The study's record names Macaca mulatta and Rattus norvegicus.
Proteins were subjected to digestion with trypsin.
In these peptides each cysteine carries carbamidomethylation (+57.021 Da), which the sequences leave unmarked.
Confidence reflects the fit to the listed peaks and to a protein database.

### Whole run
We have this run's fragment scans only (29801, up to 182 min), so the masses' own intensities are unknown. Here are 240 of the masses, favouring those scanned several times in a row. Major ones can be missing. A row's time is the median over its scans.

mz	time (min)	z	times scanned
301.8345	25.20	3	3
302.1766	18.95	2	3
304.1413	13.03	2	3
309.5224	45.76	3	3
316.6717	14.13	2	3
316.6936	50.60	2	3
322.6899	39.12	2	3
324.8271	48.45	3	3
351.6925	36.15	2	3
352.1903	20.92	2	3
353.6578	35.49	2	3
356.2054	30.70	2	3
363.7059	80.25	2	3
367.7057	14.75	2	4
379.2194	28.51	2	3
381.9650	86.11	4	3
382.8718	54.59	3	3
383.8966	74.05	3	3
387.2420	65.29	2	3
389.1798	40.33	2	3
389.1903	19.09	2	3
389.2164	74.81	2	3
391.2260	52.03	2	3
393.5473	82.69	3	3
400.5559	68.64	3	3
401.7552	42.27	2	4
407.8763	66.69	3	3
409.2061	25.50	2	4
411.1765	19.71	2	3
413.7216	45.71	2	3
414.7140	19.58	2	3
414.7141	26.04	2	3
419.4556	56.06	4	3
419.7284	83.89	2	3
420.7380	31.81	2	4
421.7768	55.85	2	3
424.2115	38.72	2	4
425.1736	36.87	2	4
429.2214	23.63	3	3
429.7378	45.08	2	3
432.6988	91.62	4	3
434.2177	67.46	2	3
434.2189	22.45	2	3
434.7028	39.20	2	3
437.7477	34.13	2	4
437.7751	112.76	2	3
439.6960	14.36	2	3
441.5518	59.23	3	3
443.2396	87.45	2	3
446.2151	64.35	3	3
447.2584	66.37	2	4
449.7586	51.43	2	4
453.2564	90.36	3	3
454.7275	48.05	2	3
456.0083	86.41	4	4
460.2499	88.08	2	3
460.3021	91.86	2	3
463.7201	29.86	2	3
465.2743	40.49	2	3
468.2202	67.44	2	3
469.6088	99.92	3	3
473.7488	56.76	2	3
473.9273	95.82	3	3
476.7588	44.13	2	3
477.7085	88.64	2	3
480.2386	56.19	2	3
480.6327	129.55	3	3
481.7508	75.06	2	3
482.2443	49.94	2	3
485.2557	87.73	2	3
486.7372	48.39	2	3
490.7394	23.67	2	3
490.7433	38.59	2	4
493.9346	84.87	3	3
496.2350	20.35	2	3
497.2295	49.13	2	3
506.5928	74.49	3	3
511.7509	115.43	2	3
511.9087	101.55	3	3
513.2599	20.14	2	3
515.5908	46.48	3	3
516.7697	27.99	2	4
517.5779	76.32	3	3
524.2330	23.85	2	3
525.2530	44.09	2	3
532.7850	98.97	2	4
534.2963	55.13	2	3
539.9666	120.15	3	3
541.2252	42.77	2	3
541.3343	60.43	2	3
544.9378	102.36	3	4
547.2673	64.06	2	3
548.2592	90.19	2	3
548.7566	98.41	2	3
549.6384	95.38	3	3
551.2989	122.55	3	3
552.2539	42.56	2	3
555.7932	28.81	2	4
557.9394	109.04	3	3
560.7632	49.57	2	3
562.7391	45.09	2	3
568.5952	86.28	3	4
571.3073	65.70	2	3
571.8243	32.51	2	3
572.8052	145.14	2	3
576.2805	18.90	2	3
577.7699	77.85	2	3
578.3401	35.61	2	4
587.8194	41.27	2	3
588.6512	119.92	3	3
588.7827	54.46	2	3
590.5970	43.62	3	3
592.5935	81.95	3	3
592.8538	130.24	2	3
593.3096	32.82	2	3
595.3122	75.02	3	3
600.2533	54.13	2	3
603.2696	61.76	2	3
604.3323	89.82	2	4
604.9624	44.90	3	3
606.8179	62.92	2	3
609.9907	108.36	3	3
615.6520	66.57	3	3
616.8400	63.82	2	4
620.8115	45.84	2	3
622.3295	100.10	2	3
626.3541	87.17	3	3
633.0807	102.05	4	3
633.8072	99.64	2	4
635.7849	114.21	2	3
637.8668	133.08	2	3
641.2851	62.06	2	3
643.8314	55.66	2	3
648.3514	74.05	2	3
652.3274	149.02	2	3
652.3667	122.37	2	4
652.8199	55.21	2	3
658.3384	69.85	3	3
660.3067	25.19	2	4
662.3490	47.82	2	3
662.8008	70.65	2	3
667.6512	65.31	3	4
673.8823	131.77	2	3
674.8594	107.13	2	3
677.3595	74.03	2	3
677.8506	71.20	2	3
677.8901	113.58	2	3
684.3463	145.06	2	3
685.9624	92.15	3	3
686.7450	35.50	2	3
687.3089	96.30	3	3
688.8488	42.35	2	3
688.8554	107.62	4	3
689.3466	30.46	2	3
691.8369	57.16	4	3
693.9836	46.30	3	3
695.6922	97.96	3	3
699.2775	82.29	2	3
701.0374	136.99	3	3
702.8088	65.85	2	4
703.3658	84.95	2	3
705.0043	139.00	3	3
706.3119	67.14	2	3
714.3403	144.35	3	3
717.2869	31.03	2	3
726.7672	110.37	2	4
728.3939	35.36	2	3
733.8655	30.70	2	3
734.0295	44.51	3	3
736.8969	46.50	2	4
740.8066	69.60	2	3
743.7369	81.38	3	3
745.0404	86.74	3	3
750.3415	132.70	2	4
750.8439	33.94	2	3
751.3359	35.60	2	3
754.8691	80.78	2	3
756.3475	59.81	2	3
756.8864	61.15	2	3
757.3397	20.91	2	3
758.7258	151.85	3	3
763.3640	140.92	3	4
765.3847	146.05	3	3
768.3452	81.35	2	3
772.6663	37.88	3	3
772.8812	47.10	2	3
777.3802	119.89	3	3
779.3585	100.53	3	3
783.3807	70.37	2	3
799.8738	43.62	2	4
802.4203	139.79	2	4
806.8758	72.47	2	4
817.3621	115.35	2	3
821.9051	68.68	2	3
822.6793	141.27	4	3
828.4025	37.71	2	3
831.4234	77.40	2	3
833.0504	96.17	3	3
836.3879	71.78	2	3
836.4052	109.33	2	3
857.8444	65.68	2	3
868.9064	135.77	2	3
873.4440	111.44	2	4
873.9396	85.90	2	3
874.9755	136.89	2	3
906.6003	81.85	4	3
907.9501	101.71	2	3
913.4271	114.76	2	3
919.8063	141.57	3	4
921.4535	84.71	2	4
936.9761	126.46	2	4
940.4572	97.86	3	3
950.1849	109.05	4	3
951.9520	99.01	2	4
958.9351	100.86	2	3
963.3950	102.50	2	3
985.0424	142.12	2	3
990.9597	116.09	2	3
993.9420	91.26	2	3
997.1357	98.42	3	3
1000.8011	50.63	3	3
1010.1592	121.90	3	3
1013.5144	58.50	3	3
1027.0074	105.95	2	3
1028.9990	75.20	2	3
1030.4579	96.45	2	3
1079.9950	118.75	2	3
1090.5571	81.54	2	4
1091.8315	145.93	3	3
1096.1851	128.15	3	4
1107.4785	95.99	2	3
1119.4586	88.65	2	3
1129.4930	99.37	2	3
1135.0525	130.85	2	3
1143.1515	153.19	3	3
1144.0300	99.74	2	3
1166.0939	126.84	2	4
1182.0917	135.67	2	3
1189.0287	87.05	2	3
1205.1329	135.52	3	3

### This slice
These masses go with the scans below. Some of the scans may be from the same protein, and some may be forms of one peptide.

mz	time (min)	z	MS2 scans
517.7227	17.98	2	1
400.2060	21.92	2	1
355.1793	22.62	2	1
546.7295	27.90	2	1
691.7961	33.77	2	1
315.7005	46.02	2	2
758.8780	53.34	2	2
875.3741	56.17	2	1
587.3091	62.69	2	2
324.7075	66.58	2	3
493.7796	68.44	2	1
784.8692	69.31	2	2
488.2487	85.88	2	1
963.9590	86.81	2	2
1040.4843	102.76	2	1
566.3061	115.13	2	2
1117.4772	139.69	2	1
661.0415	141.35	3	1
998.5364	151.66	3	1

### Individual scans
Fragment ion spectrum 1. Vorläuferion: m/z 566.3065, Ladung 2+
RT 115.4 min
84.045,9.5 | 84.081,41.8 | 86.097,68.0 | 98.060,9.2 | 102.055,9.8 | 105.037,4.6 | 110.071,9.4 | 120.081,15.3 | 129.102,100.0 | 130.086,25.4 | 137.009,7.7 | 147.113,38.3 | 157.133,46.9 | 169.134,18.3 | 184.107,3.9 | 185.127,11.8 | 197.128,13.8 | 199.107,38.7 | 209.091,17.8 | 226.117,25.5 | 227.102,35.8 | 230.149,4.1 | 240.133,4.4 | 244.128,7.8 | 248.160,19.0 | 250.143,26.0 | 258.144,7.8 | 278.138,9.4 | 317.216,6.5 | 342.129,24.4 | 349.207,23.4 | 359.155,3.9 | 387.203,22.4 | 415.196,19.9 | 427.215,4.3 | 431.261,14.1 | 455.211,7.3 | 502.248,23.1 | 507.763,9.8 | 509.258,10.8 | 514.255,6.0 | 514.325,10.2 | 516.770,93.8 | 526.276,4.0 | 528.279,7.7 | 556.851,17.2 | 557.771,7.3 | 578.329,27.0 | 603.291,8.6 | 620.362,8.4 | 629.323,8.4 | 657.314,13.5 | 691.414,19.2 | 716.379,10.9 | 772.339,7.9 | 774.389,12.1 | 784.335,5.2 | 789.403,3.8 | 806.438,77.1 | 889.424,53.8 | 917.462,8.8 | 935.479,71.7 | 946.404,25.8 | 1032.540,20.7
Best hit: VPEDLFNGLK (prob. 99%)
Protein: Tetratricopeptide repeat protein 1 (TTC1, A0A1D5QJN7)
Annotated peaks:
84.045,9.5 <Imm-E-H2O> | 84.081,41.8 <Imm-K-NH3> | 86.097,68.0 <Imm-L/I> | 98.060,9.2 <unknown> | 102.055,9.8 <Imm-E> | 105.037,4.6 <unknown> | 110.071,9.4 <unknown> | 120.081,15.3 <Imm-F> | 129.102,100.0 <y1-H2O> | 130.086,25.4 <y1-NH3> | 137.009,7.7 <unknown> | 147.113,38.3 <y1> | 157.133,46.9 <unknown> | 169.134,18.3 <a2> | 184.107,3.9 <unknown> | 185.127,11.8 <unknown> | 197.128,13.8 <b2> | 199.107,38.7 <unknown> | 209.091,17.8 <unknown> | 226.117,25.5 <unknown> | 227.102,35.8 <unknown> | 230.149,4.1 <unknown> | 240.133,4.4 <unknown> | 244.128,7.8 <unknown> | 248.160,19.0 <unknown> | 250.143,26.0 <unknown> | 258.144,7.8 <unknown> | 278.138,9.4 <unknown> | 317.216,6.5 <y3> | 342.129,24.4 <internal PED> | 349.207,23.4 <unknown> | 359.155,3.9 <unknown> | 387.203,22.4 <unknown> | 415.196,19.9 <unknown> | 427.215,4.3 <unknown> | 431.261,14.1 <y4> | 455.211,7.3 <internal PEDL> | 502.248,23.1 <unknown> | 507.763,9.8 <y9-H2O^2> | 509.258,10.8 <unknown> | 514.255,6.0 <unknown> | 514.325,10.2 <unknown> | 516.770,93.8 <y9^2> | 526.276,4.0 <unknown> | 528.279,7.7 <unknown> | 556.851,17.2 <unknown> | 557.771,7.3 <unknown> | 578.329,27.0 <y5> | 603.291,8.6 <unknown> | 620.362,8.4 <unknown> | 629.323,8.4 <unknown> | 657.314,13.5 <unknown> | 691.414,19.2 <y6> | 716.379,10.9 <unknown> | 772.339,7.9 <unknown> | 774.389,12.1 <unknown> | 784.335,5.2 <unknown> | 789.403,3.8 <y7-NH3> | 806.438,77.1 <y7> | 889.424,53.8 <unknown> | 917.462,8.8 <y8-H2O> | 935.479,71.7 <y8> | 946.404,25.8 <unknown> | 1032.540,20.7 <y9>

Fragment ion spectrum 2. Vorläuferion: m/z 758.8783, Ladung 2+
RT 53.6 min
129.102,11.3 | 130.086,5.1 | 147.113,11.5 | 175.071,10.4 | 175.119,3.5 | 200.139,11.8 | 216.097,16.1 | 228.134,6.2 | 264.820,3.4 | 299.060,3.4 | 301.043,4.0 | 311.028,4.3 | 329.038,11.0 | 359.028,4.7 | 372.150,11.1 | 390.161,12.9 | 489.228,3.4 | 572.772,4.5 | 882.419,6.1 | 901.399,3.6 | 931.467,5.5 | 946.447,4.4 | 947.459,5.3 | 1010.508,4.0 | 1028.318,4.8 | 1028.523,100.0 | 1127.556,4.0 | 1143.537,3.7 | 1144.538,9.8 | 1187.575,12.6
Best hit: SSSQVPPTLQETDK (prob. 90%)
Protein: Lysine-rich CEACAM1 co-isolated protein (EGK_19149, G7MZT8)
Annotated peaks:
129.102,11.3 <y1-H2O> | 130.086,5.1 <y1-NH3> | 147.113,11.5 <y1> | 175.071,10.4 <b2> | 175.119,3.5 <unknown> | 200.139,11.8 <internal QV-CO> | 216.097,16.1 <internal SQ> | 228.134,6.2 <internal QV> | 264.820,3.4 <unknown> | 299.060,3.4 <unknown> | 301.043,4.0 <unknown> | 311.028,4.3 <unknown> | 329.038,11.0 <unknown> | 359.028,4.7 <unknown> | 372.150,11.1 <b4-H2O> | 390.161,12.9 <b4> | 489.228,3.4 <b5> | 572.772,4.5 <unknown> | 882.419,6.1 <unknown> | 901.399,3.6 <unknown> | 931.467,5.5 <y8> | 946.447,4.4 <unknown> | 947.459,5.3 <unknown> | 1010.508,4.0 <y9-H2O> | 1028.318,4.8 <unknown> | 1028.523,100.0 <y9> | 1127.556,4.0 <unknown> | 1143.537,3.7 <unknown> | 1144.538,9.8 <unknown> | 1187.575,12.6 <unknown>

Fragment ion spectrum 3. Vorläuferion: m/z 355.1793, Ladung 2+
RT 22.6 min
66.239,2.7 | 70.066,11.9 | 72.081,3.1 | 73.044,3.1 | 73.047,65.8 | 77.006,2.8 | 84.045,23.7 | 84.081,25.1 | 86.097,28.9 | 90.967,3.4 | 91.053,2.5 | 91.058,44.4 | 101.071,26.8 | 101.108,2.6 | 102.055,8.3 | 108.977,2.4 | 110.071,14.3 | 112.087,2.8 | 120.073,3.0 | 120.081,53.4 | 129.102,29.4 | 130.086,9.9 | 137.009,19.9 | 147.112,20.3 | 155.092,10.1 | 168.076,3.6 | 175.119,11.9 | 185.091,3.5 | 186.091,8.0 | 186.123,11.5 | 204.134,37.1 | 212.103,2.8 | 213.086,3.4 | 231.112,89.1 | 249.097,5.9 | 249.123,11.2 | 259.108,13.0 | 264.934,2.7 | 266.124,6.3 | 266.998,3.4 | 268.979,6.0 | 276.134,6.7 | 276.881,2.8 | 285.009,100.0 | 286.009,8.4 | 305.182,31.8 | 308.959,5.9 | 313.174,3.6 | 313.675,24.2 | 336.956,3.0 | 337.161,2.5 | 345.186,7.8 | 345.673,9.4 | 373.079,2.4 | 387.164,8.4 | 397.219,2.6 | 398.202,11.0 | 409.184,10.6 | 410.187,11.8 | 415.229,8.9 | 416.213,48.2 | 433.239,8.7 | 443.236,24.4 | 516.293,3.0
Best hit: no peptide assigned

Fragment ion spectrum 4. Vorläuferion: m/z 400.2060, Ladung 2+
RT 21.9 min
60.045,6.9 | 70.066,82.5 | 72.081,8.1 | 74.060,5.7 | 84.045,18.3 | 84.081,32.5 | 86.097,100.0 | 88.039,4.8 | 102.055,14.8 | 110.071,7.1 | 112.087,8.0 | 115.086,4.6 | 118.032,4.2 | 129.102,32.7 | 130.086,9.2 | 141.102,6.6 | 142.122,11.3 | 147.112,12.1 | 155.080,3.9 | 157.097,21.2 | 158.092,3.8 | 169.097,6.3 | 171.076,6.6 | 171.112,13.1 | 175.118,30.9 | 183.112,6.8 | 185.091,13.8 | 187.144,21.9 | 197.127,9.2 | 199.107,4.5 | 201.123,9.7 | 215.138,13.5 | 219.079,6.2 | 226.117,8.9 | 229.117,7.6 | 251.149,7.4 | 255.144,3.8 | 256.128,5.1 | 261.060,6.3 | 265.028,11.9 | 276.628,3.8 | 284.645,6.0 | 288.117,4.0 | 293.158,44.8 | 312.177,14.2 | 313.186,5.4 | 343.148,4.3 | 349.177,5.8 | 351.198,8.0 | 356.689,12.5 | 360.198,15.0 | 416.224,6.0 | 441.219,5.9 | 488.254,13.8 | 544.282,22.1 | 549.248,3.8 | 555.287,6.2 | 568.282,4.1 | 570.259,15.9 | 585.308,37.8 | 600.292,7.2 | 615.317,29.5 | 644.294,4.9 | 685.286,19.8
Best hit: SPAGASGPR (prob. 99%)
Protein: Hyaluronan binding protein 4 (HABP4, A0A5F7ZB11)
Annotated peaks:
60.045,6.9 <a1> | 70.066,82.5 <Imm-P> | 72.081,8.1 <unknown> | 74.060,5.7 <unknown> | 84.045,18.3 <unknown> | 84.081,32.5 <unknown> | 86.097,100.0 <unknown> | 88.039,4.8 <unknown> | 102.055,14.8 <unknown> | 110.071,7.1 <unknown> | 112.087,8.0 <Imm-R-NH3> | 115.086,4.6 <unknown> | 118.032,4.2 <unknown> | 129.102,32.7 <unknown> | 130.086,9.2 <unknown> | 141.102,6.6 <unknown> | 142.122,11.3 <unknown> | 147.112,12.1 <unknown> | 155.080,3.9 <unknown> | 157.097,21.2 <a2> | 158.092,3.8 <y1-NH3> | 169.097,6.3 <unknown> | 171.076,6.6 <unknown> | 171.112,13.1 <unknown> | 175.118,30.9 <y1> | 183.112,6.8 <unknown> | 185.091,13.8 <b2> | 187.144,21.9 <unknown> | 197.127,9.2 <unknown> | 199.107,4.5 <unknown> | 201.123,9.7 <unknown> | 215.138,13.5 <unknown> | 219.079,6.2 <unknown> | 226.117,8.9 <internal PAG> | 229.117,7.6 <unknown> | 251.149,7.4 <unknown> | 255.144,3.8 <y2-NH3> | 256.128,5.1 <b3> | 261.060,6.3 <unknown> | 265.028,11.9 <unknown> | 276.628,3.8 <unknown> | 284.645,6.0 <unknown> | 288.117,4.0 <unknown> | 293.158,44.8 <unknown> | 312.177,14.2 <unknown> | 313.186,5.4 <unknown> | 343.148,4.3 <unknown> | 349.177,5.8 <unknown> | 351.198,8.0 <unknown> | 356.689,12.5 <y8^2> | 360.198,15.0 <unknown> | 416.224,6.0 <y4> | 441.219,5.9 <unknown> | 488.254,13.8 <unknown> | 544.282,22.1 <y6> | 549.248,3.8 <unknown> | 555.287,6.2 <unknown> | 568.282,4.1 <unknown> | 570.259,15.9 <unknown> | 585.308,37.8 <unknown> | 600.292,7.2 <unknown> | 615.317,29.5 <y7> | 644.294,4.9 <unknown> | 685.286,19.8 <unknown>

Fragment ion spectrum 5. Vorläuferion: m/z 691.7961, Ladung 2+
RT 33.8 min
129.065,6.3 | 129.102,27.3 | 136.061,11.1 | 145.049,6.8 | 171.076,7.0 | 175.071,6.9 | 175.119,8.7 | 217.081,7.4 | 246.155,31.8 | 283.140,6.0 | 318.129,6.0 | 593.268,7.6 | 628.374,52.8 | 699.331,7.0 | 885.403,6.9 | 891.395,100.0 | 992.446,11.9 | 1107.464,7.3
Best hit: SSTDTPSNTMDAR (prob. 99%)
Protein: Cordon-bleu WH2 repeat protein (COBL, A0A1D5QW54)
Annotated peaks:
129.065,6.3 <unknown> | 129.102,27.3 <unknown> | 136.061,11.1 <unknown> | 145.049,6.8 <unknown> | 171.076,7.0 <unknown> | 175.071,6.9 <b2> | 175.119,8.7 <y1> | 217.081,7.4 <internal TD> | 246.155,31.8 <y2> | 283.140,6.0 <unknown> | 318.129,6.0 <internal TDT> | 593.268,7.6 <y5> | 628.374,52.8 <unknown> | 699.331,7.0 <unknown> | 885.403,6.9 <unknown> | 891.395,100.0 <y8> | 992.446,11.9 <y9> | 1107.464,7.3 <y10>

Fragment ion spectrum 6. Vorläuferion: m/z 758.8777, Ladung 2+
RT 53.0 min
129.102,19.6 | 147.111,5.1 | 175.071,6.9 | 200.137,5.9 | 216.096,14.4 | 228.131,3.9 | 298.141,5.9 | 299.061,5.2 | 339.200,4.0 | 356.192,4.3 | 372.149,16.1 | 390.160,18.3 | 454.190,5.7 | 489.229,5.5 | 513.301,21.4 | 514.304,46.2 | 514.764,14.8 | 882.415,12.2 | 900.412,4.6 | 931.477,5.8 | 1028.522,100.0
Same precursor as scan 2. Shared peaks include that scan's b2, b4, b5, y1, y8 and y9.
Best hit: SSSQVPPTLQETDK (prob. 90%)
Protein: Lysine-rich CEACAM1 co-isolated protein (EGK_19149, G7MZT8)
Annotated peaks:
129.102,19.6 <y1-H2O> | 147.111,5.1 <y1> | 175.071,6.9 <b2> | 200.137,5.9 <internal QV-CO> | 216.096,14.4 <internal SQ> | 228.131,3.9 <internal QV> | 298.141,5.9 <unknown> | 299.061,5.2 <unknown> | 339.200,4.0 <unknown> | 356.192,4.3 <unknown> | 372.149,16.1 <b4-H2O> | 390.160,18.3 <b4> | 454.190,5.7 <unknown> | 489.229,5.5 <b5> | 513.301,21.4 <unknown> | 514.304,46.2 <unknown> | 514.764,14.8 <y9^2> | 882.415,12.2 <unknown> | 900.412,4.6 <unknown> | 931.477,5.8 <y8> | 1028.522,100.0 <y9>

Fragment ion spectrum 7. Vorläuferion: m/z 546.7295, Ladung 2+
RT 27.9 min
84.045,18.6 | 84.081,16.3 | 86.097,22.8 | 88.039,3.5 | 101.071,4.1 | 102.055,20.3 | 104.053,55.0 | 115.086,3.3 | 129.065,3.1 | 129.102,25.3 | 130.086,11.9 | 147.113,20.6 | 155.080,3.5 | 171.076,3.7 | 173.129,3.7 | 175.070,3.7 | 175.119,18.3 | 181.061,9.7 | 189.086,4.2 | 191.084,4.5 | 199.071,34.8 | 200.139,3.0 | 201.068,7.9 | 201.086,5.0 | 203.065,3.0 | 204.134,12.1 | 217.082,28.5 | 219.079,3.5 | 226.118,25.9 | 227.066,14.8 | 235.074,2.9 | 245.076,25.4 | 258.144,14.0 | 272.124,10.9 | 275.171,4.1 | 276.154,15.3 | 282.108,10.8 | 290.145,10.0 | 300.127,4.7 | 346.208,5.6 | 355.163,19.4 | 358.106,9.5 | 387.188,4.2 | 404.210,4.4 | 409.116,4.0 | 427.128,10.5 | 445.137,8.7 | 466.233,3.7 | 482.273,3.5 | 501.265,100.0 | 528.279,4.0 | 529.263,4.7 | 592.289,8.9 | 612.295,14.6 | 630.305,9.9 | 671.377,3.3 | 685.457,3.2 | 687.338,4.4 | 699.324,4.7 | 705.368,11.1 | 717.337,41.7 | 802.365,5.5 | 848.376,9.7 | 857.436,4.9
Best hit: EDMSEPQEK (prob. 99%)
Protein: SPARC-like protein 1 (SPARCL1, F6R2E7)
Annotated peaks:
84.045,18.6 <Imm-E-H2O> | 84.081,16.3 <Imm-K-NH3> | 86.097,22.8 <unknown> | 88.039,3.5 <Imm-D> | 101.071,4.1 <Imm-Q> | 102.055,20.3 <a1> | 104.053,55.0 <Imm-M> | 115.086,3.3 <unknown> | 129.065,3.1 <unknown> | 129.102,25.3 <y1-H2O> | 130.086,11.9 <y1-NH3> | 147.113,20.6 <y1> | 155.080,3.5 <unknown> | 171.076,3.7 <unknown> | 173.129,3.7 <unknown> | 175.070,3.7 <unknown> | 175.119,18.3 <unknown> | 181.061,9.7 <unknown> | 189.086,4.2 <unknown> | 191.084,4.5 <internal MS-CO> | 199.071,34.8 <unknown> | 200.139,3.0 <unknown> | 201.068,7.9 <internal MS-H2O> | 201.086,5.0 <unknown> | 203.065,3.0 <unknown> | 204.134,12.1 <unknown> | 217.082,28.5 <a2> | 219.079,3.5 <internal MS> | 226.118,25.9 <internal PQ> | 227.066,14.8 <b2-H2O> | 235.074,2.9 <unknown> | 245.076,25.4 <b2> | 258.144,14.0 <y2-H2O> | 272.124,10.9 <unknown> | 275.171,4.1 <unknown> | 276.154,15.3 <y2> | 282.108,10.8 <unknown> | 290.145,10.0 <unknown> | 300.127,4.7 <unknown> | 346.208,5.6 <unknown> | 355.163,19.4 <unknown> | 358.106,9.5 <b3-H2O> | 387.188,4.2 <y3-NH3> | 404.210,4.4 <y3> | 409.116,4.0 <unknown> | 427.128,10.5 <unknown> | 445.137,8.7 <b4-H2O> | 466.233,3.7 <unknown> | 482.273,3.5 <unknown> | 501.265,100.0 <y4> | 528.279,4.0 <unknown> | 529.263,4.7 <unknown> | 592.289,8.9 <unknown> | 612.295,14.6 <y5-H2O> | 630.305,9.9 <y5> | 671.377,3.3 <unknown> | 685.457,3.2 <unknown> | 687.338,4.4 <unknown> | 699.324,4.7 <y6-H2O> | 705.368,11.1 <unknown> | 717.337,41.7 <y6> | 802.365,5.5 <unknown> | 848.376,9.7 <y7> | 857.436,4.9 <unknown>

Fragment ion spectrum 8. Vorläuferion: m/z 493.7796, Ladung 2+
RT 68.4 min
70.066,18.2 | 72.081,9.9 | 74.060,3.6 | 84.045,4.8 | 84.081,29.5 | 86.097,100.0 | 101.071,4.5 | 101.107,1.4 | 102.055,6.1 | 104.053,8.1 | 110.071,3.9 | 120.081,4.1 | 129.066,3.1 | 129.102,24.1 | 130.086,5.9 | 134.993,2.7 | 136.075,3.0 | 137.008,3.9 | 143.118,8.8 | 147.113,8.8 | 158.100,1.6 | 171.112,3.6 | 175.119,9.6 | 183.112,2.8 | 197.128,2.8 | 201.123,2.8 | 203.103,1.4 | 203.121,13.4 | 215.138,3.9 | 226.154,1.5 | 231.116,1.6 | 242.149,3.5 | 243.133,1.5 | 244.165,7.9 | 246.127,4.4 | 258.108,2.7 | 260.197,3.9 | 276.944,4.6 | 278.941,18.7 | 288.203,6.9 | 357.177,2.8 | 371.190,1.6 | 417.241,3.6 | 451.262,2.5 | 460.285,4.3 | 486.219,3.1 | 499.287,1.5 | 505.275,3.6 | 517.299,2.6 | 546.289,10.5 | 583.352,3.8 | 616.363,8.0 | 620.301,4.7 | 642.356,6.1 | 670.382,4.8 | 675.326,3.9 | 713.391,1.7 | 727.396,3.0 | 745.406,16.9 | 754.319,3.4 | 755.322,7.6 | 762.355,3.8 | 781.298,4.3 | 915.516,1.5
Best hit: AGIEVQEIK (prob. 99%)
Protein: Peptidylglycine alpha-amidating monooxygenase (Pam, P14925, Rattus norvegicus)
Annotated peaks:
70.066,18.2 <unknown> | 72.081,9.9 <Imm-V> | 74.060,3.6 <unknown> | 84.045,4.8 <Imm-E-H2O> | 84.081,29.5 <Imm-K-NH3> | 86.097,100.0 <Imm-L/I> | 101.071,4.5 <a2> | 101.107,1.4 <Imm-K> | 102.055,6.1 <Imm-E> | 104.053,8.1 <unknown> | 110.071,3.9 <unknown> | 120.081,4.1 <unknown> | 129.066,3.1 <b2> | 129.102,24.1 <y1-H2O> | 130.086,5.9 <y1-NH3> | 134.993,2.7 <unknown> | 136.075,3.0 <unknown> | 137.008,3.9 <unknown> | 143.118,8.8 <unknown> | 147.113,8.8 <y1> | 158.100,1.6 <unknown> | 171.112,3.6 <unknown> | 175.119,9.6 <unknown> | 183.112,2.8 <unknown> | 197.128,2.8 <unknown> | 201.123,2.8 <unknown> | 203.103,1.4 <unknown> | 203.121,13.4 <unknown> | 215.138,3.9 <unknown> | 226.154,1.5 <unknown> | 231.116,1.6 <unknown> | 242.149,3.5 <b3> | 243.133,1.5 <unknown> | 244.165,7.9 <unknown> | 246.127,4.4 <unknown> | 258.108,2.7 <unknown> | 260.197,3.9 <y2> | 276.944,4.6 <unknown> | 278.941,18.7 <unknown> | 288.203,6.9 <unknown> | 357.177,2.8 <internal EVQ> | 371.190,1.6 <b4> | 417.241,3.6 <unknown> | 451.262,2.5 <unknown> | 460.285,4.3 <unknown> | 486.219,3.1 <internal EVQE> | 499.287,1.5 <y4-H2O> | 505.275,3.6 <unknown> | 517.299,2.6 <y4> | 546.289,10.5 <unknown> | 583.352,3.8 <unknown> | 616.363,8.0 <y5> | 620.301,4.7 <unknown> | 642.356,6.1 <unknown> | 670.382,4.8 <unknown> | 675.326,3.9 <unknown> | 713.391,1.7 <unknown> | 727.396,3.0 <y6-H2O> | 745.406,16.9 <y6> | 754.319,3.4 <unknown> | 755.322,7.6 <unknown> | 762.355,3.8 <unknown> | 781.298,4.3 <unknown> | 915.516,1.5 <y8>

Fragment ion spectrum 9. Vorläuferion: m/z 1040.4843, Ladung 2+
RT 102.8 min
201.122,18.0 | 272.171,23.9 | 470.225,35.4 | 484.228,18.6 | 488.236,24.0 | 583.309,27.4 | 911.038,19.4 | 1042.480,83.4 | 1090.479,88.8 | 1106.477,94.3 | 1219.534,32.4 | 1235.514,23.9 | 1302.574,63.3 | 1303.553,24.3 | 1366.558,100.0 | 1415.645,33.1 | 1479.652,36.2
Best hit: TVSEALLMEPTDDGTTM[+15.9949]PR (prob. 75%); else TVSEALLM[+15.9949]EPTDDGTTMPR (prob. 15%)
Same sequence; the site is what is uncertain.
Protein: SPARC-like protein 1 (SPARCL1, F6R2E7)
Annotated peaks (first sequence):
201.122,18.0 <b2> | 272.171,23.9 <y2> | 470.225,35.4 <b5-H2O> | 484.228,18.6 <unknown> | 488.236,24.0 <b5> | 583.309,27.4 <b6-H2O> | 911.038,19.4 <unknown> | 1042.480,83.4 <y10-CH4SO> | 1090.479,88.8 <unknown> | 1106.477,94.3 <y10> | 1219.534,32.4 <unknown> | 1235.514,23.9 <y11> | 1302.574,63.3 <unknown> | 1303.553,24.3 <unknown> | 1366.558,100.0 <y12> | 1415.645,33.1 <y13-CH4SO> | 1479.652,36.2 <y13>

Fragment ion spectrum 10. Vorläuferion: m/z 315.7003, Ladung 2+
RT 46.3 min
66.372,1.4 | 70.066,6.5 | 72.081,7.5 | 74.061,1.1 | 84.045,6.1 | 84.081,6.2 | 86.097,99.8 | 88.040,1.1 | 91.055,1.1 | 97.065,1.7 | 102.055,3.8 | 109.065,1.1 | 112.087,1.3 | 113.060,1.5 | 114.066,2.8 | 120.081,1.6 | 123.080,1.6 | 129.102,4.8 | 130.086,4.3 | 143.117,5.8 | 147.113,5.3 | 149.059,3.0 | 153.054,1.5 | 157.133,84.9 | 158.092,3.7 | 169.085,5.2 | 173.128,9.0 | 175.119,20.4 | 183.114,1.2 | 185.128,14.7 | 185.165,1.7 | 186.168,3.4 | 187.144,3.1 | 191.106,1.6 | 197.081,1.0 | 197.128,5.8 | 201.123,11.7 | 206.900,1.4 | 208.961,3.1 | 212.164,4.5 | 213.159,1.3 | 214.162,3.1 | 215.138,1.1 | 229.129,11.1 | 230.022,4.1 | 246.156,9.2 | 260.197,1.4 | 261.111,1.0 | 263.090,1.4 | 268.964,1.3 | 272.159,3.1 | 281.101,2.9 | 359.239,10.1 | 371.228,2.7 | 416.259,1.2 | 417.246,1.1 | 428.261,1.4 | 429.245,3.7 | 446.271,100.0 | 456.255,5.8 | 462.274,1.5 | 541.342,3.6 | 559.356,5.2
Best hit: not identified

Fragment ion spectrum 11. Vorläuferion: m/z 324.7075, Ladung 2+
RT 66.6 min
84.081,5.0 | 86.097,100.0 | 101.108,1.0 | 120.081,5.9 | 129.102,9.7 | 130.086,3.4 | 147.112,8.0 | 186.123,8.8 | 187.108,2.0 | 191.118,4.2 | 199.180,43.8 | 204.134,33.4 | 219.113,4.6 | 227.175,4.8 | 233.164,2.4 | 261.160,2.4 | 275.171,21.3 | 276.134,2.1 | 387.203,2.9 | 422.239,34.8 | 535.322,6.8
Best hit: no reliable match

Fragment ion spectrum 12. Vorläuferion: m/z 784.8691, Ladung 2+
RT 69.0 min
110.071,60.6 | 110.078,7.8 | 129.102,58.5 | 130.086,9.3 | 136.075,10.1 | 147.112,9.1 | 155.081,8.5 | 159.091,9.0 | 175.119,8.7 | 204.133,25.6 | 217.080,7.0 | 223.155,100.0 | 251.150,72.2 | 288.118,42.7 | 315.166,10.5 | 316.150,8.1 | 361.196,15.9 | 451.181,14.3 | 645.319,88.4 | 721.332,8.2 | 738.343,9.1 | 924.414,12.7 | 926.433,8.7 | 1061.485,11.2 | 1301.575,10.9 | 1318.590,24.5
Best hit: HIQETEWPSQEGK (prob. 99%)
Protein: SPARC-like protein 1 (SPARCL1, F6R2E7)
Annotated peaks:
110.071,60.6 <Imm-H> | 110.078,7.8 <unknown> | 129.102,58.5 <y1-H2O> | 130.086,9.3 <y1-NH3> | 136.075,10.1 <unknown> | 147.112,9.1 <y1> | 155.081,8.5 <unknown> | 159.091,9.0 <Imm-W> | 175.119,8.7 <unknown> | 204.133,25.6 <y2> | 217.080,7.0 <unknown> | 223.155,100.0 <a2> | 251.150,72.2 <b2> | 288.118,42.7 <unknown> | 315.166,10.5 <y3-H2O> | 316.150,8.1 <y3-NH3> | 361.196,15.9 <b3-H2O> | 451.181,14.3 <unknown> | 645.319,88.4 <y6> | 721.332,8.2 <unknown> | 738.343,9.1 <b6> | 924.414,12.7 <b7> | 926.433,8.7 <unknown> | 1061.485,11.2 <y9> | 1301.575,10.9 <unknown> | 1318.590,24.5 <y11>

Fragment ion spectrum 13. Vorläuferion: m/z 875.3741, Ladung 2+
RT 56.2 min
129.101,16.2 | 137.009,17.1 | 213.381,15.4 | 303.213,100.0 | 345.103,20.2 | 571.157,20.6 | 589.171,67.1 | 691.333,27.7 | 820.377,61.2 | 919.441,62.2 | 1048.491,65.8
Best hit: [+42.0106]-SDNDDIEVESDADKR (prob. 90%)
Protein: Protein max (MAX, F7FVQ8)
Annotated peaks:
129.101,16.2 <unknown> | 137.009,17.1 <unknown> | 213.381,15.4 <unknown> | 303.213,100.0 <y2> | 345.103,20.2 <internal DND> | 571.157,20.6 <b5-H2O> | 589.171,67.1 <b5> | 691.333,27.7 <y6> | 820.377,61.2 <y7> | 919.441,62.2 <y8> | 1048.491,65.8 <y9>

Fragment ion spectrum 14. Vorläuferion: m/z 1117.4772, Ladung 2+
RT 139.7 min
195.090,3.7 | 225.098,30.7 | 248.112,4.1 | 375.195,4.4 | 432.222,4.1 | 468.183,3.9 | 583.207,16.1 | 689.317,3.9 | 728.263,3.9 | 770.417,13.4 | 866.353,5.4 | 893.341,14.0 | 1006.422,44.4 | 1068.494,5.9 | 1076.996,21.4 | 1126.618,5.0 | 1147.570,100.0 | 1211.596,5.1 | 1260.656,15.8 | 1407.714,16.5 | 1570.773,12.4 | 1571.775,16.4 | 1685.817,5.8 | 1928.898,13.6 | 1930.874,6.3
Best hit: HSAGDDY[+79.9663]FIPSQAFLEAER as its M+1 isotope (prob. 40%); else HS[+79.9663]AGDDYFIPSQAFLEAER as its M+1 isotope (prob. 25%); else HSAGDDYFIPS[+79.9663]QAFLEAER as its M+1 isotope (prob. 20%)
Same sequence; the site is what is uncertain.
Protein: SPARC-like protein 1 (SPARCL1, F6R2E7)
Annotated peaks (first sequence):
195.090,3.7 <unknown> | 225.098,30.7 <b2> | 248.112,4.1 <unknown> | 375.195,4.4 <y3> | 432.222,4.1 <unknown> | 468.183,3.9 <b5> | 583.207,16.1 <b6> | 689.317,3.9 <unknown> | 728.263,3.9 <unknown> | 770.417,13.4 <unknown> | 866.353,5.4 <unknown> | 893.341,14.0 <unknown> | 1006.422,44.4 <unknown> | 1068.494,5.9 <unknown> | 1076.996,21.4 <unknown> | 1126.618,5.0 <unknown> | 1147.570,100.0 <y10> | 1211.596,5.1 <unknown> | 1260.656,15.8 <y11> | 1407.714,16.5 <y12> | 1570.773,12.4 <unknown> | 1571.775,16.4 <unknown> | 1685.817,5.8 <unknown> | 1928.898,13.6 <unknown> | 1930.874,6.3 <unknown>

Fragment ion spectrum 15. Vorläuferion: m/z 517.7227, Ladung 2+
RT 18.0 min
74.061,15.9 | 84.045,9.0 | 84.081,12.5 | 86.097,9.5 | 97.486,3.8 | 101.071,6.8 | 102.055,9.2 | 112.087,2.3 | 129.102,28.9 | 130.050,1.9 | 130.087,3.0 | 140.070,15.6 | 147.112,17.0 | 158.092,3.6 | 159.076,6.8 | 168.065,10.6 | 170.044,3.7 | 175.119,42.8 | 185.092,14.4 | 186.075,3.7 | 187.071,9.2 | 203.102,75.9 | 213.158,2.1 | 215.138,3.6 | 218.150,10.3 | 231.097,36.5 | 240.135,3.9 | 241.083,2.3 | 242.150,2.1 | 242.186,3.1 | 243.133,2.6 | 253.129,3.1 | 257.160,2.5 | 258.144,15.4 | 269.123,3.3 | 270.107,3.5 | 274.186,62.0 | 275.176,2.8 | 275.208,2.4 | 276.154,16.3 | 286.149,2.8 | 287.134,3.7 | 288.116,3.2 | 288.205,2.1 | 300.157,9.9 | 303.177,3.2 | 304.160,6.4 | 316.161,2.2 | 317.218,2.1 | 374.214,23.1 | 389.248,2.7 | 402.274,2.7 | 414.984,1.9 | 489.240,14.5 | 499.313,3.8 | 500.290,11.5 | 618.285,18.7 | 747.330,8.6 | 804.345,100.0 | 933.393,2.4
Best hit: TEGEEDAQR (prob. 99%)
Protein: cAMP-dependent protein kinase inhibitor (EGK_19061, A0A8J8XFU5)
Annotated peaks:
74.061,15.9 <a1> | 84.045,9.0 <Imm-E-H2O> | 84.081,12.5 <unknown> | 86.097,9.5 <unknown> | 97.486,3.8 <unknown> | 101.071,6.8 <Imm-Q> | 102.055,9.2 <Imm-E> | 112.087,2.3 <Imm-R-NH3> | 129.102,28.9 <unknown> | 130.050,1.9 <unknown> | 130.087,3.0 <unknown> | 140.070,15.6 <unknown> | 147.112,17.0 <unknown> | 158.092,3.6 <y1-NH3> | 159.076,6.8 <internal EG-CO> | 168.065,10.6 <unknown> | 170.044,3.7 <unknown> | 175.119,42.8 <y1> | 185.092,14.4 <unknown> | 186.075,3.7 <unknown> | 187.071,9.2 <internal EG> | 203.102,75.9 <a2> | 213.158,2.1 <unknown> | 215.138,3.6 <unknown> | 218.150,10.3 <unknown> | 231.097,36.5 <b2> | 240.135,3.9 <unknown> | 241.083,2.3 <unknown> | 242.150,2.1 <unknown> | 242.186,3.1 <unknown> | 243.133,2.6 <unknown> | 253.129,3.1 <unknown> | 257.160,2.5 <unknown> | 258.144,15.4 <unknown> | 269.123,3.3 <unknown> | 270.107,3.5 <b3-H2O> | 274.186,62.0 <unknown> | 275.176,2.8 <unknown> | 275.208,2.4 <unknown> | 276.154,16.3 <unknown> | 286.149,2.8 <y2-NH3> | 287.134,3.7 <unknown> | 288.116,3.2 <b3> | 288.205,2.1 <unknown> | 300.157,9.9 <unknown> | 303.177,3.2 <y2> | 304.160,6.4 <unknown> | 316.161,2.2 <unknown> | 317.218,2.1 <unknown> | 374.214,23.1 <y3> | 389.248,2.7 <unknown> | 402.274,2.7 <unknown> | 414.984,1.9 <unknown> | 489.240,14.5 <y4> | 499.313,3.8 <unknown> | 500.290,11.5 <unknown> | 618.285,18.7 <y5> | 747.330,8.6 <y6> | 804.345,100.0 <y7> | 933.393,2.4 <y8>

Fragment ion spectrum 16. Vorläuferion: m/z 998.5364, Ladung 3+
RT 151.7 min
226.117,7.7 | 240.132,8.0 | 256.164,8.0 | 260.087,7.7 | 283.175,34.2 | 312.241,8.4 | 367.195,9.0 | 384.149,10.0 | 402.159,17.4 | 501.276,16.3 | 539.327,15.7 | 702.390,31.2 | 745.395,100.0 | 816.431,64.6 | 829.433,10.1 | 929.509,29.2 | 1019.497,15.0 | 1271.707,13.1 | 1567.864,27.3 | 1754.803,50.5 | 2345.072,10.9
Best hit: TLESGLEVAAAPSVTPQAGTALLAPFPTQR (prob. 60%); else other (prob. 40%)
Protein: Host cell factor 1 (EGK_21094, G7NSK6), if the peptide is right
Annotated peaks:
226.117,7.7 <internal PQ> | 240.132,8.0 <internal AAP> | 256.164,8.0 <unknown> | 260.087,7.7 <unknown> | 283.175,34.2 <unknown> | 312.241,8.4 <unknown> | 367.195,9.0 <unknown> | 384.149,10.0 <unknown> | 402.159,17.4 <unknown> | 501.276,16.3 <y4> | 539.327,15.7 <unknown> | 702.390,31.2 <unknown> | 745.395,100.0 <y6> | 816.431,64.6 <y7> | 829.433,10.1 <b8> | 929.509,29.2 <y8> | 1019.497,15.0 <unknown> | 1271.707,13.1 <y12> | 1567.864,27.3 <y15> | 1754.803,50.5 <unknown> | 2345.072,10.9 <unknown>

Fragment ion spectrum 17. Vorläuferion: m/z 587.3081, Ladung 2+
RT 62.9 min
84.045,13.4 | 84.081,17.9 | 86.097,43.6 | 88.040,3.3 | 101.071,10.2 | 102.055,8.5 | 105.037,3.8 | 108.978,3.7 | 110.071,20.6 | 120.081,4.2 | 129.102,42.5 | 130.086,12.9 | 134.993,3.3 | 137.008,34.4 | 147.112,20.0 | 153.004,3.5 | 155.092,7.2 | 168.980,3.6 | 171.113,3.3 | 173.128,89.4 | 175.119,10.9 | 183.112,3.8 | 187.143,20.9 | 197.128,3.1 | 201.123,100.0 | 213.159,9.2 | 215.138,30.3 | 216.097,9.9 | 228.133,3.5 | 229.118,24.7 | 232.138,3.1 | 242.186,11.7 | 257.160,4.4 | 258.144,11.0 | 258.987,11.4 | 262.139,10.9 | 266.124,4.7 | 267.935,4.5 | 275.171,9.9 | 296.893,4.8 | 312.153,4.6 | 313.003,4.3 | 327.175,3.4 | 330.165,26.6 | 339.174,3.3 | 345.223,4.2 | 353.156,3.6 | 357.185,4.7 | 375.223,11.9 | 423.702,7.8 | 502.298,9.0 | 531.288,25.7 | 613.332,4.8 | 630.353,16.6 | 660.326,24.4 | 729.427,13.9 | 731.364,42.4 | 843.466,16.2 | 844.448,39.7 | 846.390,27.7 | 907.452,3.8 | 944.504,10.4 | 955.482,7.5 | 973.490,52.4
Best hit: TVELAEGEAVR (prob. 99%)
Protein: Lysine-rich CEACAM1 co-isolated protein (EGK_19149, G7MZT8)
Annotated peaks:
84.045,13.4 <Imm-E-H2O> | 84.081,17.9 <unknown> | 86.097,43.6 <Imm-L/I> | 88.040,3.3 <unknown> | 101.071,10.2 <unknown> | 102.055,8.5 <Imm-E> | 105.037,3.8 <unknown> | 108.978,3.7 <unknown> | 110.071,20.6 <unknown> | 120.081,4.2 <unknown> | 129.102,42.5 <unknown> | 130.086,12.9 <unknown> | 134.993,3.3 <unknown> | 137.008,34.4 <unknown> | 147.112,20.0 <unknown> | 153.004,3.5 <unknown> | 155.092,7.2 <unknown> | 168.980,3.6 <unknown> | 171.113,3.3 <internal AV> | 173.128,89.4 <a2> | 175.119,10.9 <y1> | 183.112,3.8 <b2-H2O> | 187.143,20.9 <unknown> | 197.128,3.1 <unknown> | 201.123,100.0 <b2> | 213.159,9.2 <unknown> | 215.138,30.3 <unknown> | 216.097,9.9 <unknown> | 228.133,3.5 <unknown> | 229.118,24.7 <internal VE> | 232.138,3.1 <unknown> | 242.186,11.7 <unknown> | 257.160,4.4 <y2-NH3> | 258.144,11.0 <unknown> | 258.987,11.4 <unknown> | 262.139,10.9 <unknown> | 266.124,4.7 <unknown> | 267.935,4.5 <unknown> | 275.171,9.9 <unknown> | 296.893,4.8 <unknown> | 312.153,4.6 <b3-H2O> | 313.003,4.3 <unknown> | 327.175,3.4 <unknown> | 330.165,26.6 <b3> | 339.174,3.3 <unknown> | 345.223,4.2 <y3> | 353.156,3.6 <unknown> | 357.185,4.7 <y7-H2O^2> | 375.223,11.9 <unknown> | 423.702,7.8 <unknown> | 502.298,9.0 <unknown> | 531.288,25.7 <y5> | 613.332,4.8 <unknown> | 630.353,16.6 <unknown> | 660.326,24.4 <y6> | 729.427,13.9 <unknown> | 731.364,42.4 <y7> | 843.466,16.2 <unknown> | 844.448,39.7 <y8> | 846.390,27.7 <unknown> | 907.452,3.8 <unknown> | 944.504,10.4 <unknown> | 955.482,7.5 <y9-H2O> | 973.490,52.4 <y9>

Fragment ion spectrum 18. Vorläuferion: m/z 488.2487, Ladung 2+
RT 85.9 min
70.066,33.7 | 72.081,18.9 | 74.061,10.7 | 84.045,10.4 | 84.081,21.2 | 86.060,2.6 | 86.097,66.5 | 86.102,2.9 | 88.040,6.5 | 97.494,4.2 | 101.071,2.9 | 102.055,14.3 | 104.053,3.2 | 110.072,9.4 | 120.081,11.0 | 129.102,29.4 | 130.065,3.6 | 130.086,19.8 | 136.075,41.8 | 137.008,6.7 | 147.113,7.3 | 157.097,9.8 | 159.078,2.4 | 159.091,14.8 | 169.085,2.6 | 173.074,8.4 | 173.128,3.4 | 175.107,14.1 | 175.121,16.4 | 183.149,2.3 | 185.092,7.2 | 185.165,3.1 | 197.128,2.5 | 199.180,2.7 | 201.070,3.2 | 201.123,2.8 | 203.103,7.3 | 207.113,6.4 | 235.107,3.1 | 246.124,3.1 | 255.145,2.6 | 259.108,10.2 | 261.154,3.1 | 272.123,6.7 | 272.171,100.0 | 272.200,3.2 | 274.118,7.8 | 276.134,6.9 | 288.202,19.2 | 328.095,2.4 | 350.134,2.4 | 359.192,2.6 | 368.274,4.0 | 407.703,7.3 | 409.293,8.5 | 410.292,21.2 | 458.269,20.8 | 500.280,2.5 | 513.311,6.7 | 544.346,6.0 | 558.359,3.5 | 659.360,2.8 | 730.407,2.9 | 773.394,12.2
Best hit: TTSWLDPR (prob. 95%)
Protein: Transcriptional coactivator YAP1 (YAP1, F7FER5) (or a close relative)
Annotated peaks:
70.066,33.7 <Imm-P> | 72.081,18.9 <unknown> | 74.061,10.7 <a1> | 84.045,10.4 <unknown> | 84.081,21.2 <unknown> | 86.060,2.6 <unknown> | 86.097,66.5 <Imm-L/I> | 86.102,2.9 <unknown> | 88.040,6.5 <Imm-D> | 97.494,4.2 <unknown> | 101.071,2.9 <unknown> | 102.055,14.3 <unknown> | 104.053,3.2 <unknown> | 110.072,9.4 <unknown> | 120.081,11.0 <unknown> | 129.102,29.4 <unknown> | 130.065,3.6 <unknown> | 130.086,19.8 <unknown> | 136.075,41.8 <unknown> | 137.008,6.7 <unknown> | 147.113,7.3 <unknown> | 157.097,9.8 <unknown> | 159.078,2.4 <unknown> | 159.091,14.8 <Imm-W> | 169.085,2.6 <unknown> | 173.074,8.4 <unknown> | 173.128,3.4 <unknown> | 175.107,14.1 <a2> | 175.121,16.4 <y1> | 183.149,2.3 <unknown> | 185.092,7.2 <b2-H2O> | 185.165,3.1 <unknown> | 197.128,2.5 <unknown> | 199.180,2.7 <unknown> | 201.070,3.2 <unknown> | 201.123,2.8 <unknown> | 203.103,7.3 <b2> | 207.113,6.4 <unknown> | 235.107,3.1 <unknown> | 246.124,3.1 <internal SW-CO> | 255.145,2.6 <y2-NH3> | 259.108,10.2 <unknown> | 261.154,3.1 <unknown> | 272.123,6.7 <b3-H2O> | 272.171,100.0 <y2> | 272.200,3.2 <unknown> | 274.118,7.8 <internal SW> | 276.134,6.9 <unknown> | 288.202,19.2 <unknown> | 328.095,2.4 <unknown> | 350.134,2.4 <unknown> | 359.192,2.6 <unknown> | 368.274,4.0 <unknown> | 407.703,7.3 <unknown> | 409.293,8.5 <unknown> | 410.292,21.2 <unknown> | 458.269,20.8 <unknown> | 500.280,2.5 <y4> | 513.311,6.7 <unknown> | 544.346,6.0 <unknown> | 558.359,3.5 <unknown> | 659.360,2.8 <unknown> | 730.407,2.9 <unknown> | 773.394,12.2 <y6>

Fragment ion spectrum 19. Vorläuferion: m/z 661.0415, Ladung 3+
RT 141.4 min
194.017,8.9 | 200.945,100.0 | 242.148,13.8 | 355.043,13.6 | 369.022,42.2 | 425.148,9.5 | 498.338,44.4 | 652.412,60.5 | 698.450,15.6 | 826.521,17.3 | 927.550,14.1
Best hit: LQDALASNAGLTQSIPILR (prob. 90%)
Protein: BAT2 N-terminal domain-containing protein (EGK_07267, A0A8J8XXK6)
Annotated peaks:
194.017,8.9 <unknown> | 200.945,100.0 <unknown> | 242.148,13.8 <b2> | 355.043,13.6 <unknown> | 369.022,42.2 <unknown> | 425.148,9.5 <unknown> | 498.338,44.4 <y4> | 652.412,60.5 <unknown> | 698.450,15.6 <y6> | 826.521,17.3 <y7> | 927.550,14.1 <y8>

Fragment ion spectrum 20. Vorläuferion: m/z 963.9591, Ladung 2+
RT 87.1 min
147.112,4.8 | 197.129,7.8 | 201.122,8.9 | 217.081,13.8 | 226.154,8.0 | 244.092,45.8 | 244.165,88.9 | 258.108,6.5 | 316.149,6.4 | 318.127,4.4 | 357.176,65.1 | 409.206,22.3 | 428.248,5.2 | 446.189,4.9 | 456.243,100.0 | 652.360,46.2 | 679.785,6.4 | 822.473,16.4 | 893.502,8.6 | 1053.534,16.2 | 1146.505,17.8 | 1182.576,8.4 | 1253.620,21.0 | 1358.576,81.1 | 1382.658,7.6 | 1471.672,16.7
Best hit: VTDTQEAECAGLPVPDPK (prob. 99%)
Protein: Tetratricopeptide repeat protein 1 (TTC1, A0A1D5QJN7)
Annotated peaks:
147.112,4.8 <y1> | 197.129,7.8 <internal PV> | 201.122,8.9 <b2> | 217.081,13.8 <internal TD> | 226.154,8.0 <y2-H2O> | 244.092,45.8 <unknown> | 244.165,88.9 <y2> | 258.108,6.5 <internal QE> | 316.149,6.4 <b3> | 318.127,4.4 <internal TDT> | 357.176,65.1 <unknown> | 409.206,22.3 <internal PVPD> | 428.248,5.2 <unknown> | 446.189,4.9 <internal TDTQ> | 456.243,100.0 <y4> | 652.360,46.2 <y6> | 679.785,6.4 <unknown> | 822.473,16.4 <y8> | 893.502,8.6 <y9> | 1053.534,16.2 <y10> | 1146.505,17.8 <unknown> | 1182.576,8.4 <y11> | 1253.620,21.0 <y12> | 1358.576,81.1 <unknown> | 1382.658,7.6 <y13> | 1471.672,16.7 <b14>

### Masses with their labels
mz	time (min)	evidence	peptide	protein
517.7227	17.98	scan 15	TEGEEDAQR	cAMP-dependent protein kinase inhibitor (A0A8J8XFU5)
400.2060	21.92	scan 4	SPAGASGPR	HABP4
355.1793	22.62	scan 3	unassigned	-
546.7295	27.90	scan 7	EDMSEPQEK	SPARCL1
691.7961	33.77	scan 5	SSTDTPSNTMDAR	COBL
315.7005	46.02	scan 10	unassigned	-
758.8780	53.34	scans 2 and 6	SSSQVPPTLQETDK	Lysine-rich CEACAM1 co-isolated protein (G7MZT8)
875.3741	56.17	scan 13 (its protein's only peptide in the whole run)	[+42.0106]-SDNDDIEVESDADKR	MAX (rests on one peptide)
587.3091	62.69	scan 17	TVELAEGEAVR	Lysine-rich CEACAM1 co-isolated protein (G7MZT8)
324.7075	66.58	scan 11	unassigned	-
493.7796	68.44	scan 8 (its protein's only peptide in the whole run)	AGIEVQEIK	Pam (rests on one peptide)
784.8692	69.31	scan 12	HIQETEWPSQEGK	SPARCL1
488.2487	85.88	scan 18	TTSWLDPR	YAP1 (or a close relative)
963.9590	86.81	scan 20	VTDTQEAECAGLPVPDPK	TTC1
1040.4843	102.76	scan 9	TVSEALLMEPTDDGTTM[+15.9949]PR (site uncertain)	SPARCL1
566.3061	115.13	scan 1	VPEDLFNGLK	TTC1
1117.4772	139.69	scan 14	HSAGDDY[+79.9663]FIPSQAFLEAER as its M+1 isotope (site uncertain)	SPARCL1
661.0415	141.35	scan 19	LQDALASNAGLTQSIPILR	BAT2 N-terminal domain-containing protein (A0A8J8XXK6)
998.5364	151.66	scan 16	TLESGLEVAAAPSVTPQAGTALLAPFPTQR (uncertain)	Host cell factor 1 (G7NSK6), if the peptide is right

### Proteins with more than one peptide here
- Scans 1 and 20: 2 peptides of Tetratricopeptide repeat protein 1 (TTC1, A0A1D5QJN7). These scans cover residues 10-37 of its 302 residues.
- Scans 2, 6 and 17: 2 peptides of Lysine-rich CEACAM1 co-isolated protein (EGK_19149, G7MZT8). These scans cover residues 119-129 and 519-532 of its 569 residues.
- Scans 7, 9, 12 and 14: 4 peptides of SPARC-like protein 1 (SPARCL1, F6R2E7). These scans cover residues 124-132, 288-300, 316-334 and 352-370 of its 673 residues.